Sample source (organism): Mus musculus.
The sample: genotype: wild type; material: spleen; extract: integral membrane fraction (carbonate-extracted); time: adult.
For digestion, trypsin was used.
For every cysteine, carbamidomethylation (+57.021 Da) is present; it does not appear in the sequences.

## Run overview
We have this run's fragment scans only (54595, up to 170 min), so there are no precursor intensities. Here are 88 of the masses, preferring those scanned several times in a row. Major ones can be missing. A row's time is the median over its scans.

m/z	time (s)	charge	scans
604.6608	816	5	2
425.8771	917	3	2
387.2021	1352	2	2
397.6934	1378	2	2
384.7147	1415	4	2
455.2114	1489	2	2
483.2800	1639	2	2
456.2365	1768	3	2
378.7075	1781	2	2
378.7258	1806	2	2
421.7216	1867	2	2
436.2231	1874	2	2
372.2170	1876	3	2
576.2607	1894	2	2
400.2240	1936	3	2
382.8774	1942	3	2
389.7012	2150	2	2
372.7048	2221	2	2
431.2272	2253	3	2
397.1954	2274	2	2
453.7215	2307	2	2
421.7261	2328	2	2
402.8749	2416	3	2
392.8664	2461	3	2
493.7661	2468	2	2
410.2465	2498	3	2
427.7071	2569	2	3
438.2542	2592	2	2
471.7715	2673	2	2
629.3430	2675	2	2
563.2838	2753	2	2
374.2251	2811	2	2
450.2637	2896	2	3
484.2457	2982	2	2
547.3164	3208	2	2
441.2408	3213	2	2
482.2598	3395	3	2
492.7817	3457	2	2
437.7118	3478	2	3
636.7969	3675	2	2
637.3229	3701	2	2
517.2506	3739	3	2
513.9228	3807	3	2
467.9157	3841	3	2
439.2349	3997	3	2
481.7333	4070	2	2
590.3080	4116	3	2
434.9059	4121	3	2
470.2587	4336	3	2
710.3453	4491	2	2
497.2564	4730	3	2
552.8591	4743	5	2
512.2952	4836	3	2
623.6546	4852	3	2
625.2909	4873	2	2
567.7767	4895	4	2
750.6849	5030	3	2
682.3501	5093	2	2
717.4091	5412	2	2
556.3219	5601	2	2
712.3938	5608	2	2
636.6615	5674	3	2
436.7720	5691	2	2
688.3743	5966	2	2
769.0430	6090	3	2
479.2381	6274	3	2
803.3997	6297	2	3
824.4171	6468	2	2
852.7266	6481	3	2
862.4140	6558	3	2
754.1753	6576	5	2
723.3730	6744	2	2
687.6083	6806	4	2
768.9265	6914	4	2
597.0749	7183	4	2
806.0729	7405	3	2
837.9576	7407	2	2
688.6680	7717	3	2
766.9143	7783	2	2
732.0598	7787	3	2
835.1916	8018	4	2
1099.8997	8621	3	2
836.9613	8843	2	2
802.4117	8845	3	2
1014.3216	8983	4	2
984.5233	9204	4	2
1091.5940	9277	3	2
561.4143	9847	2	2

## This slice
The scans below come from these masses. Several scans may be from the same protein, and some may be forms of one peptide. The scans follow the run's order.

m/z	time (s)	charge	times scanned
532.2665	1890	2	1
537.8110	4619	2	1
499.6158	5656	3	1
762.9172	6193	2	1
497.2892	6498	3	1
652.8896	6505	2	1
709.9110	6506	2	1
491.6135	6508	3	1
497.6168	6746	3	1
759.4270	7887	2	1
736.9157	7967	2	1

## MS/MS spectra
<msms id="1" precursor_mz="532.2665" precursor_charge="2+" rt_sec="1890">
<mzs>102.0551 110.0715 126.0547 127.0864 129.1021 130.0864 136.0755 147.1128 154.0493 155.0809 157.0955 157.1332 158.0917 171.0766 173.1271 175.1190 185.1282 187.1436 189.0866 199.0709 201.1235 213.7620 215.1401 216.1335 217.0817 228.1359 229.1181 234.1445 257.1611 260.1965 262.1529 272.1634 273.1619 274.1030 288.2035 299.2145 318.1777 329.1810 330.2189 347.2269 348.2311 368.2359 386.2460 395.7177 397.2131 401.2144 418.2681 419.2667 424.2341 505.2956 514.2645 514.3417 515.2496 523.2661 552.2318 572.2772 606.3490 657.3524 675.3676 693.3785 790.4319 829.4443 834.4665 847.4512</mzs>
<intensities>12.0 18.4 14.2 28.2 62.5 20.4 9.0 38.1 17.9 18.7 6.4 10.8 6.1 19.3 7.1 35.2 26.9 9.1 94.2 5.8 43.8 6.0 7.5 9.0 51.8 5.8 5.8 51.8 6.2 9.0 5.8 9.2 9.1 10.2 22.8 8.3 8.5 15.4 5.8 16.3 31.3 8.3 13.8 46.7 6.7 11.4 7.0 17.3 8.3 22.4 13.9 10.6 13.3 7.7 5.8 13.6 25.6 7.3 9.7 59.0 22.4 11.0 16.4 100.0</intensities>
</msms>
Peptide: SEGPSTSGTLK (99%)
Source protein: Band 3 anion transport protein (Slc4a1, P04919)
Assigned peaks:
| m/z | ion |
|---|---|
| 147.1128 | y1 |
| 260.1965 | y2 |
| 418.2681 | y4 |
| 505.2956 | y5 |
| 606.3490 | y6 |
| 693.3785 | y7 |
| 790.4319 | y8 |
| 395.7177 | y8++ |
| 847.4512 | y9 |
| 424.2341 | y9++ |
| 217.0817 | b2 |
| 274.1030 | b3 |
| 129.1021 | y1-H2O |
| 130.0864 | y1-NH3 |
| 675.3676 | y7-H2O |
| 829.4443 | y9-H2O |
| 199.0709 | b2-H2O |
| 189.0866 | a2 |
| 523.2661 | precursor-H2O++ |
| 127.0864 | internal-GP-CO |
| 155.0809 | internal-GP |
| 187.1436 | internal-TL-CO |
| 215.1401 | internal-TL |
| 102.0551 | immonium E |

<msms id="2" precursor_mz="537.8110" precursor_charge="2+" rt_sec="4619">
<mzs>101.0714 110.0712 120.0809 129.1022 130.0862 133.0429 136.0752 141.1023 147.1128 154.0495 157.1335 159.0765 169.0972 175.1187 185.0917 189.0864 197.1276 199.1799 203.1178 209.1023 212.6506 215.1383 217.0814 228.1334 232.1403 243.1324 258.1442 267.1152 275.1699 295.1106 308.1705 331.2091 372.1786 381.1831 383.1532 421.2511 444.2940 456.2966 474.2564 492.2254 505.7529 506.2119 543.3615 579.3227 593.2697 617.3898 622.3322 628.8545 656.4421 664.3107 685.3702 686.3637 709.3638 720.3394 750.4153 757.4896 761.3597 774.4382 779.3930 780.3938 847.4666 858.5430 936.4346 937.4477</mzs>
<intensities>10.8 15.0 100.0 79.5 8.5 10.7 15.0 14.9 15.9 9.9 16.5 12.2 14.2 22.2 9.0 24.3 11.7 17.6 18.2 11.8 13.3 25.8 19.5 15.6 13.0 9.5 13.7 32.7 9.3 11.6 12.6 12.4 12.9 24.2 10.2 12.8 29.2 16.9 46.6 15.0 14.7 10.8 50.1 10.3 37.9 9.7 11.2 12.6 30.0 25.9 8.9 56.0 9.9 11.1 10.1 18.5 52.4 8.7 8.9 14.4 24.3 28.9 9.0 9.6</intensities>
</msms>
Peptide: SETTLVLVGR (99%)
Source protein: Band 3 anion transport protein (Slc4a1, P04919)
Assigned peaks:
| m/z | ion |
|---|---|
| 175.1187 | y1 |
| 232.1403 | y2 |
| 331.2091 | y3 |
| 444.2940 | y4 |
| 543.3615 | y5 |
| 656.4421 | y6 |
| 757.4896 | y7 |
| 858.5430 | y8 |
| 217.0814 | b2 |
| 189.0864 | a2 |

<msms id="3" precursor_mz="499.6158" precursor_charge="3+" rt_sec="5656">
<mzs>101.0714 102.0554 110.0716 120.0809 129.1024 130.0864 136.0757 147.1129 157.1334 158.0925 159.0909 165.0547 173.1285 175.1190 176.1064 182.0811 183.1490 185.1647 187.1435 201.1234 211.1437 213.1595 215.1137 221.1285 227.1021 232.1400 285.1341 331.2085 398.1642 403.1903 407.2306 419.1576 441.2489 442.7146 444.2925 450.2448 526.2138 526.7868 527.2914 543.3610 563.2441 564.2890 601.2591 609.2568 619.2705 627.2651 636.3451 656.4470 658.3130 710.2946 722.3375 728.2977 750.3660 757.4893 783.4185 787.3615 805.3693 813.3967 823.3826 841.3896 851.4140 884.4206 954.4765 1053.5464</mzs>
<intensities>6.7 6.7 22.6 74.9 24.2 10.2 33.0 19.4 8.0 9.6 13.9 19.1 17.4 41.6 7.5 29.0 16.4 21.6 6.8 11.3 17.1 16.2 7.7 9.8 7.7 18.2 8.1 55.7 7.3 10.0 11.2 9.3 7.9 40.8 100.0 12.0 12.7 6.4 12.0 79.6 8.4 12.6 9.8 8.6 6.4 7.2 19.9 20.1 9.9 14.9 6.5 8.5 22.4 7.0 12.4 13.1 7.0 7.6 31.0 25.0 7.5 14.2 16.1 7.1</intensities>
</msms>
Relative to scan 2, this peptide measures about 422.22 Da heavier. Shared peaks include scan 2's y1, y2, y3, y4, y5, y6 and y7.
Peptide: IPPDSETTLVLVGR (99%)
Source protein: Band 3 anion transport protein (Slc4a1, P04919)
Assigned peaks:
| m/z | ion |
|---|---|
| 175.1190 | y1 |
| 232.1400 | y2 |
| 331.2085 | y3 |
| 444.2925 | y4 |
| 543.3610 | y5 |
| 656.4470 | y6 |
| 757.4893 | y7 |
| 211.1437 | b2 |
| 841.3896 | b8 |
| 954.4765 | b9 |
| 1053.5464 | b10 |
| 158.0925 | y1-NH3 |
| 215.1137 | y2-NH3 |
| 722.3375 | b7-H2O |
| 823.3826 | b8-H2O |
| 183.1490 | a2 |
| 813.3967 | a8 |
| 526.2138 | internal-PPDSE |
| 627.2651 | internal-PPDSET |
| 102.0554 | immonium E |
Probably mixed in: FTWNFQR/2 at m/z 499.75, with y3 450.2448, y4 564.2890, y5 750.3660, y6 851.4140

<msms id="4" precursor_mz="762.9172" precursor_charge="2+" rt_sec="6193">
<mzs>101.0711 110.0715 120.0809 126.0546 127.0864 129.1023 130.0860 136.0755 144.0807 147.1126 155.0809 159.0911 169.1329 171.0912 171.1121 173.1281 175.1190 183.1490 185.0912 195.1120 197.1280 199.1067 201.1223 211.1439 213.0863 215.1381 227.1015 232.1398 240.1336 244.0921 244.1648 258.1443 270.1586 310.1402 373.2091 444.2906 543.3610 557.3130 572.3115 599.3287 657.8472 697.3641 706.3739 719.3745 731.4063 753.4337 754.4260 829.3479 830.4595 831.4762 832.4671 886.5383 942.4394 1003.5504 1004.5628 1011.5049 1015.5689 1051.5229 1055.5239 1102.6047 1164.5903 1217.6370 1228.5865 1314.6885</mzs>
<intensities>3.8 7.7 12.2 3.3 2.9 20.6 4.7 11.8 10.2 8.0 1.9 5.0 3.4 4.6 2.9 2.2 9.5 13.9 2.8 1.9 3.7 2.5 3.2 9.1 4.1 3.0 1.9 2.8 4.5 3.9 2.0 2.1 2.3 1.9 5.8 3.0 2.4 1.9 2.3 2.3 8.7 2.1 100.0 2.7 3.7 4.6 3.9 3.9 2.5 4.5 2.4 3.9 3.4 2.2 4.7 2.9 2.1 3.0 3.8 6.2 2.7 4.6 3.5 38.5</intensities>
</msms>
Compared with scan 3, this peptide measures about 27.99 Da heavier. Recurring here: that scan's b2, y1, y2, y4 and y5.
Peptide: IPPDSET[+27.9949]TLVLVGR (50%); IPPDSETT[+27.9949]LVLVGR (35%)
The doubt is over which residue is modified.
Source protein: Band 3 anion transport protein (Slc4a1, P04919)
Assigned peaks, assuming the first:
| m/z | ion |
|---|---|
| 175.1190 | y1 |
| 232.1398 | y2 |
| 444.2906 | y4 |
| 543.3610 | y5 |
| 886.5383 | y8 |
| 1015.5689 | y9 |
| 1102.6047 | y10 |
| 1217.6370 | y11 |
| 1314.6885 | y12 |
| 657.8472 | y12++ |
| 706.3739 | y13++ |
| 211.1439 | b2 |
| 697.3641 | y13-H2O++ |
| 183.1490 | a2 |
| 185.0912 | internal-PD-CO |
| 195.1120 | internal-PP |
| 197.1280 | internal-TL-H2O |
| 213.0863 | internal-PD |
| 215.1381 | internal-TL |
| 310.1402 | internal-PPD |

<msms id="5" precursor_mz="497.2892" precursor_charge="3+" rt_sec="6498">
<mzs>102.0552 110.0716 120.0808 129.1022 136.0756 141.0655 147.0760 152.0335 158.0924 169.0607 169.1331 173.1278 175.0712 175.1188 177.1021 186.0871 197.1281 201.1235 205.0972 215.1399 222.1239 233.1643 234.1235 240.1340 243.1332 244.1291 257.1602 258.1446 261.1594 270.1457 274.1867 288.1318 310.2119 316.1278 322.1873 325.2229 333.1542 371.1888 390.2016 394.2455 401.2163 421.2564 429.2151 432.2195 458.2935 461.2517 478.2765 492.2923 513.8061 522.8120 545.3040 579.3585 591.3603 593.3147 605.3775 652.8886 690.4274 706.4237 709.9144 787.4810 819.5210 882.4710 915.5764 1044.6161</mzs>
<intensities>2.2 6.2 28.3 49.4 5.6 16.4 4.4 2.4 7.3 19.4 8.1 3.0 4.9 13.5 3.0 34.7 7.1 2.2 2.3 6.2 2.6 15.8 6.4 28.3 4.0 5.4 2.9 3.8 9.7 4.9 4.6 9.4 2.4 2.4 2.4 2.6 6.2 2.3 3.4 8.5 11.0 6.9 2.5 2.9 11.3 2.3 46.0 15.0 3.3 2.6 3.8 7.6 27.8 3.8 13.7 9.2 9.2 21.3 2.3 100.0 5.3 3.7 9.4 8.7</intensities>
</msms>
Peptide: ANFLEKPVLGFVR (99%)
Source protein: Band 3 anion transport protein (Slc4a1, P04919)
Assigned peaks:
| m/z | ion |
|---|---|
| 175.1188 | y1 |
| 274.1867 | y2 |
| 421.2564 | y3 |
| 478.2765 | y4 |
| 591.3603 | y5 |
| 690.4274 | y6 |
| 787.4810 | y7 |
| 394.2455 | y7++ |
| 915.5764 | y8 |
| 458.2935 | y8++ |
| 1044.6161 | y9 |
| 522.8120 | y9++ |
| 579.3585 | y10++ |
| 652.8886 | y11++ |
| 709.9144 | y12++ |
| 186.0871 | b2 |
| 333.1542 | b3 |
| 257.1602 | y2-NH3 |
| 461.2517 | y4-NH3 |
| 513.8061 | y9-H2O++ |
| 169.0607 | b2-NH3 |
| 316.1278 | b3-NH3 |
| 429.2151 | b4-NH3 |
| 882.4710 | b8-NH3 |
| 158.0924 | a2 |
| 169.1331 | internal-PV-CO |
| 177.1021 | internal-GF-CO |
| 197.1281 | internal-PV |
| 205.0972 | internal-GF |
| 215.1399 | internal-LE-CO |
| 233.1643 | internal-FL-CO |
| 240.1340 | internal-EK-H2O |
| 243.1332 | internal-LE |
| 258.1446 | internal-EK |
| 261.1594 | internal-FL |
| 310.2119 | internal-PVL |
| 325.2229 | internal-KPV |
| 390.2016 | internal-FLE |
| 102.0552 | immonium E |
| 120.0808 | immonium F |

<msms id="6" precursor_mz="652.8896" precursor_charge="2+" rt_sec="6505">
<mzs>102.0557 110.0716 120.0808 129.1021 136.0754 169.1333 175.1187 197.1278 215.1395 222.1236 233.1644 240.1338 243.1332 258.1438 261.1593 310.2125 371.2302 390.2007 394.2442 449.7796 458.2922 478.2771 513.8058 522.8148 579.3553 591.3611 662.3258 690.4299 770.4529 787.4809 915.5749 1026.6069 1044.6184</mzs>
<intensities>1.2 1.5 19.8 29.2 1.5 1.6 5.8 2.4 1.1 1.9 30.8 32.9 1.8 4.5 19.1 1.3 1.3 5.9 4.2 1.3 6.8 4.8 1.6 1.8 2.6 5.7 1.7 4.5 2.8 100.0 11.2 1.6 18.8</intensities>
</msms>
Compared with scan 5, this peptide measures about 185.08 Da lighter. Recurring here: that scan's y6, y7, y7++, y8, y8++, y9, y9++ and y10++.
Peptide: FLEKPVLGFVR (99%)
Source protein: Band 3 anion transport protein (Slc4a1, P04919)
Assigned peaks:
| m/z | ion |
|---|---|
| 175.1187 | y1 |
| 478.2771 | y4 |
| 591.3611 | y5 |
| 690.4299 | y6 |
| 787.4809 | y7 |
| 394.2442 | y7++ |
| 915.5749 | y8 |
| 458.2922 | y8++ |
| 1044.6184 | y9 |
| 522.8148 | y9++ |
| 579.3553 | y10++ |
| 261.1593 | b2 |
| 390.2007 | b3 |
| 770.4529 | y7-NH3 |
| 449.7796 | y8-NH3++ |
| 1026.6069 | y9-H2O |
| 513.8058 | y9-H2O++ |
| 233.1644 | a2 |
| 169.1333 | internal-PV-CO |
| 197.1278 | internal-PV |
| 215.1395 | internal-LE-CO |
| 240.1338 | internal-EK-H2O |
| 243.1332 | internal-LE |
| 258.1438 | internal-EK |
| 310.2125 | internal-PVL |
| 371.2302 | internal-LEK |
| 102.0557 | immonium E |
| 120.0808 | immonium F |

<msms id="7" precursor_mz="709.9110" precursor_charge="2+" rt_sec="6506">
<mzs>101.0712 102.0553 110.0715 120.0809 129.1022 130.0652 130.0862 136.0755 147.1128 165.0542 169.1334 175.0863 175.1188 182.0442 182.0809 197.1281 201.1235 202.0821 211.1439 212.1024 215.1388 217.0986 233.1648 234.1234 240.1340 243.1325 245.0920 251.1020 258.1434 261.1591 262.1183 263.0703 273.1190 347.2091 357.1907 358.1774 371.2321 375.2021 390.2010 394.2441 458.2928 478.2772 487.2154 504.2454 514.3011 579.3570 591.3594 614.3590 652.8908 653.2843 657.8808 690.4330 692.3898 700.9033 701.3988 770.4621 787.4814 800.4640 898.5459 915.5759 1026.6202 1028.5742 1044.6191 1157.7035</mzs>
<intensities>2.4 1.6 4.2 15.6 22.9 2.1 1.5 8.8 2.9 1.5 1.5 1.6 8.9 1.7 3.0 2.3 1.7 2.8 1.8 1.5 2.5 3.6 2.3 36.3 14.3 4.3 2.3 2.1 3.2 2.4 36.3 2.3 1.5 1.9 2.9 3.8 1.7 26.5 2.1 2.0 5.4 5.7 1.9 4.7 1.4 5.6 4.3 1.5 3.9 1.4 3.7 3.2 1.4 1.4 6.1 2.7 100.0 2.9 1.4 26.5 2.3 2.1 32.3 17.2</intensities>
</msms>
Against scan 5, the neutral mass is about 71.04 Da lighter. The peaks in common include scan 5's y6, y7, y7++, y8, y8++, y9, y10++ and y11++. Shifted by that mass: scan 5's b3 to 262.1183 (b2 here).
Peptide: NFLEKPVLGFVR (99%)
Source protein: Band 3 anion transport protein (Slc4a1, P04919)
Assigned peaks:
| m/z | ion |
|---|---|
| 175.1188 | y1 |
| 478.2772 | y4 |
| 591.3594 | y5 |
| 690.4330 | y6 |
| 787.4814 | y7 |
| 394.2441 | y7++ |
| 915.5759 | y8 |
| 458.2928 | y8++ |
| 1044.6191 | y9 |
| 1157.7035 | y10 |
| 579.3570 | y10++ |
| 652.8908 | y11++ |
| 262.1183 | b2 |
| 375.2021 | b3 |
| 504.2454 | b4 |
| 770.4621 | y7-NH3 |
| 898.5459 | y8-NH3 |
| 514.3011 | y9-NH3++ |
| 245.0920 | b2-NH3 |
| 357.1907 | b3-H2O |
| 358.1774 | b3-NH3 |
| 487.2154 | b4-NH3 |
| 234.1234 | a2 |
| 347.2091 | a3 |
| 700.9033 | precursor-H2O++ |
| 701.3988 | precursor-NH3++ |
| 169.1334 | internal-PV-CO |
| 197.1281 | internal-PV |
| 215.1388 | internal-LE-CO |
| 233.1648 | internal-FL-CO |
| 240.1340 | internal-EK-H2O |
| 243.1325 | internal-LE |
| 258.1434 | internal-EK |
| 261.1591 | internal-FL |
| 390.2010 | internal-FLE |
| 102.0553 | immonium E |
| 120.0809 | immonium F |

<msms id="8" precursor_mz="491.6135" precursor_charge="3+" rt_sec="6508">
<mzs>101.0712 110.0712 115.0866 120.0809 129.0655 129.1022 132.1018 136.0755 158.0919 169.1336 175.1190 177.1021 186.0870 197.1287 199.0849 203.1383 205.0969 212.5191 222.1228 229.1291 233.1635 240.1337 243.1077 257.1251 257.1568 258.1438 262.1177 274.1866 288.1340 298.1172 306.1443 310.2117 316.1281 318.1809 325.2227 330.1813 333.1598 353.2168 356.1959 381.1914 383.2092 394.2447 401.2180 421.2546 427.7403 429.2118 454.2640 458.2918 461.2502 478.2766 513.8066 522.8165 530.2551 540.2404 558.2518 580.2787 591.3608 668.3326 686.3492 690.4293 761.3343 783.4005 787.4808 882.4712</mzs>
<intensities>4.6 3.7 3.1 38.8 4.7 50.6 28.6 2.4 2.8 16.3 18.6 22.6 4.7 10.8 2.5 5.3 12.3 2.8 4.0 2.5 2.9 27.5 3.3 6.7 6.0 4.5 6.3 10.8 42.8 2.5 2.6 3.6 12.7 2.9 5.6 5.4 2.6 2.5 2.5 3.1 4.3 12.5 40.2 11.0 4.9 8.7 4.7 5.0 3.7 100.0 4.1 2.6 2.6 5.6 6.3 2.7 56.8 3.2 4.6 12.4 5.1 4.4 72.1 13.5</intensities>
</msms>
Peptide: no reliable match

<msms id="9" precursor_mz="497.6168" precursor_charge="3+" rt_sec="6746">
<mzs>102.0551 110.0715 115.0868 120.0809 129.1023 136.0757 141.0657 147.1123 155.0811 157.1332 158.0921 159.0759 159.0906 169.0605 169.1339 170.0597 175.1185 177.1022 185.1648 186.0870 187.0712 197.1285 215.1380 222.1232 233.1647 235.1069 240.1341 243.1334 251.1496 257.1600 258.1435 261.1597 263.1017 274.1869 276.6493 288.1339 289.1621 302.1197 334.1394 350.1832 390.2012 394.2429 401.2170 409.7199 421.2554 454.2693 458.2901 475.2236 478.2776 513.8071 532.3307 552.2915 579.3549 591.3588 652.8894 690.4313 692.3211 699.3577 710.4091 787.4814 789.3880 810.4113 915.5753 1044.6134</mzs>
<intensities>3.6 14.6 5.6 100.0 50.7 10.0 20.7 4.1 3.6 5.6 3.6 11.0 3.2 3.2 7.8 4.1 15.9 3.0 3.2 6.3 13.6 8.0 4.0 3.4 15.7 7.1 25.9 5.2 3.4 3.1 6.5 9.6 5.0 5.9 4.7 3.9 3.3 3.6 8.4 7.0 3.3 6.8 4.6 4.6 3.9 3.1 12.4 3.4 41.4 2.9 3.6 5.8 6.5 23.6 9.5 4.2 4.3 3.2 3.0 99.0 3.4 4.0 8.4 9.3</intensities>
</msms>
Against scan 5, the neutral mass is about 0.98 Da heavier. Shared peaks include scan 5's y6, y7, y7++, y8, y8++, y9, y10++ and y11++. Moved by the same mass, divided by the ion's charge: that scan's b2 to 187.0712, b3 to 334.1394, y12++ to 710.4091.
Peptide: AN[+0.9840]FLEKPVLGFVR (98%)
Source protein: Band 3 anion transport protein (Slc4a1, P04919)
Assigned peaks:
| m/z | ion |
|---|---|
| 175.1185 | y1 |
| 274.1869 | y2 |
| 421.2554 | y3 |
| 478.2776 | y4 |
| 591.3588 | y5 |
| 690.4313 | y6 |
| 787.4814 | y7 |
| 394.2429 | y7++ |
| 915.5753 | y8 |
| 458.2901 | y8++ |
| 1044.6134 | y9 |
| 579.3549 | y10++ |
| 652.8894 | y11++ |
| 710.4091 | y12++ |
| 187.0712 | b2 |
| 334.1394 | b3 |
| 158.0921 | y1-NH3 |
| 257.1600 | y2-NH3 |
| 513.8071 | y9-H2O++ |
| 169.0605 | b2-H2O |
| 159.0759 | a2 |
| 169.1339 | internal-PV-CO |
| 197.1285 | internal-PV |
| 215.1380 | internal-LE-CO |
| 233.1647 | internal-FL-CO |
| 235.1069 | internal-N[+0.9840]F-CO |
| 240.1341 | internal-EK-H2O |
| 243.1334 | internal-LE |
| 258.1435 | internal-EK |
| 261.1597 | internal-FL |
| 263.1017 | internal-N[+0.9840]F |
| 390.2012 | internal-FLE |
| 102.0551 | immonium E |
| 120.0809 | immonium F |

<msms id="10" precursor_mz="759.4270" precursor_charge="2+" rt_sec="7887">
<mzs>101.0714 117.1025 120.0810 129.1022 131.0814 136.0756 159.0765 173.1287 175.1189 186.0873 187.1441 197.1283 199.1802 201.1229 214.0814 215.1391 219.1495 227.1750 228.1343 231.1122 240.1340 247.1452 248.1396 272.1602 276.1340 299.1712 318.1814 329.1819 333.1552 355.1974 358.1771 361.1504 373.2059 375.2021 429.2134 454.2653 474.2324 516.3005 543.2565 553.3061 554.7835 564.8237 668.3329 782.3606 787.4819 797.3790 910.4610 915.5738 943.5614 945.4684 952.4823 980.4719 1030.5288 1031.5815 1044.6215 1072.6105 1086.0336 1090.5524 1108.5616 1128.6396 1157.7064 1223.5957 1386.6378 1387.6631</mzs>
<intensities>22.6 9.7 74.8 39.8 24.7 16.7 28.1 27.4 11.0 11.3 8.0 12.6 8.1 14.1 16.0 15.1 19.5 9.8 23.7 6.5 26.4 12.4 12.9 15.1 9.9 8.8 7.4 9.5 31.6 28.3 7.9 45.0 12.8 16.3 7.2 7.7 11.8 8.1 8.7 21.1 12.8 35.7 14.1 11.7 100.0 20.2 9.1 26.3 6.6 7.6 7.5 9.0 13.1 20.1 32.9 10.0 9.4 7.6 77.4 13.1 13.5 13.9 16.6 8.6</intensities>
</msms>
Compared with scan 5, this peptide measures about 27.99 Da heavier. Shared peaks include scan 5's y1, y7, y8 and y9. Moved by the same mass: scan 5's b2 to 214.0814, b3 to 361.1504.
Peptide: [+27.9949]-ANFLEKPVLGFVR (80%); something else (20%)
Source protein: Band 3 anion transport protein (Slc4a1, P04919), if the peptide is right
Assigned peaks:
| m/z | ion |
|---|---|
| 175.1189 | y1 |
| 787.4819 | y7 |
| 915.5738 | y8 |
| 1044.6215 | y9 |
| 1157.7064 | y10 |
| 214.0814 | b2 |
| 361.1504 | b3 |
| 474.2324 | b4 |
| 910.4610 | b8-NH3 |
| 186.0873 | a2 |
| 333.1552 | a3 |
| 318.1814 | internal-LGF |
| 355.1974 | internal-EKP |
| 375.2021 | internal-NFL |
| 454.2653 | internal-EKPV |
| 120.0810 | immonium F |

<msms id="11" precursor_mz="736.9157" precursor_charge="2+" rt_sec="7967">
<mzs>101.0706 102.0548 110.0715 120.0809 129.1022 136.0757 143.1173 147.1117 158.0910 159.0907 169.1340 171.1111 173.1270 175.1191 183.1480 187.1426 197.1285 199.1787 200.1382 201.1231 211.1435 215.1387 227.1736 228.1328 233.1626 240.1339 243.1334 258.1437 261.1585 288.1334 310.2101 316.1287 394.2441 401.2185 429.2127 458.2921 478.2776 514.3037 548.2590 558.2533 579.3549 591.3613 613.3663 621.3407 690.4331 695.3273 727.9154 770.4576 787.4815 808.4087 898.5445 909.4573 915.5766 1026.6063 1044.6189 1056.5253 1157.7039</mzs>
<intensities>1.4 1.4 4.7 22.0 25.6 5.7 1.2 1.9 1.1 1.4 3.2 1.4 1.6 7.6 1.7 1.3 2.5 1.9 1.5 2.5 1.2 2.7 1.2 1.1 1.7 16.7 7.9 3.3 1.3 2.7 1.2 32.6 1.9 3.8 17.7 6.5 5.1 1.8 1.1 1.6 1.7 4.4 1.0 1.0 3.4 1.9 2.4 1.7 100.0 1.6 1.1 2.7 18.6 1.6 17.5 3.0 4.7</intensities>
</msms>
Compared with scan 5, the neutral mass is about 17.03 Da lighter. Shared peaks include that scan's y5, y6, y7, y7++, y8, y8++, y9 and y10++. Moved by the same mass: scan 5's b3 to 316.1287.
Peptide: AN[-17.0265]FLEKPVLGFVR (70%); something else (30%)
Source protein: Band 3 anion transport protein (Slc4a1, P04919), if the peptide is right
Assigned peaks:
| m/z | ion |
|---|---|
| 175.1191 | y1 |
| 478.2776 | y4 |
| 591.3613 | y5 |
| 690.4331 | y6 |
| 787.4815 | y7 |
| 394.2441 | y7++ |
| 915.5766 | y8 |
| 458.2921 | y8++ |
| 1044.6189 | y9 |
| 1157.7039 | y10 |
| 579.3549 | y10++ |
| 316.1287 | b3 |
| 429.2127 | b4 |
| 558.2533 | b5 |
| 158.0910 | y1-NH3 |
| 770.4576 | y7-NH3 |
| 898.5445 | y8-NH3 |
| 1026.6063 | y9-H2O |
| 514.3037 | y9-NH3++ |
| 288.1334 | a3 |
| 401.2185 | a4 |
| 727.9154 | precursor-H2O++ |
| 143.1173 | internal-LG-CO |
| 169.1340 | internal-PV-CO |
| 171.1111 | internal-LG |
| 197.1285 | internal-PV |
| 215.1387 | internal-LE-CO |
| 233.1626 | internal-FL-CO |
| 240.1339 | internal-EK-H2O |
| 243.1334 | internal-LE |
| 258.1437 | internal-EK |
| 261.1585 | internal-FL |
| 310.2101 | internal-PVL |
| 613.3663 | internal-PVLGFV |
| 102.0548 | immonium E |
| 120.0809 | immonium F |

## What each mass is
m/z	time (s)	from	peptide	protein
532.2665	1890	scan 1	SEGPSTSGTLK	Slc4a1
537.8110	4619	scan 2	SETTLVLVGR	Slc4a1
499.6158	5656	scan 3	IPPDSETTLVLVGR	Slc4a1
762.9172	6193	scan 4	IPPDSET[+27.9949]TLVLVGR (site uncertain)	Slc4a1
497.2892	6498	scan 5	ANFLEKPVLGFVR	Slc4a1
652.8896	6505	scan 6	FLEKPVLGFVR	Slc4a1
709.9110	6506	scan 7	NFLEKPVLGFVR	Slc4a1
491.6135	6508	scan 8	unassigned	-
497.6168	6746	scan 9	AN[+0.9840]FLEKPVLGFVR	Slc4a1
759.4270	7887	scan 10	[+27.9949]-ANFLEKPVLGFVR (uncertain)	Slc4a1, if the peptide is right
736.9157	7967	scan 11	AN[-17.0265]FLEKPVLGFVR (uncertain)	Slc4a1, if the peptide is right

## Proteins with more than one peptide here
- Scans 1, 2, 3, 4, 5, 6, 7 and 9: 6 peptides of Band 3 anion transport protein (Slc4a1, P04919). These scans cover residues 222-259 of its 929 residues. Scans 10 and 11 may belong here too.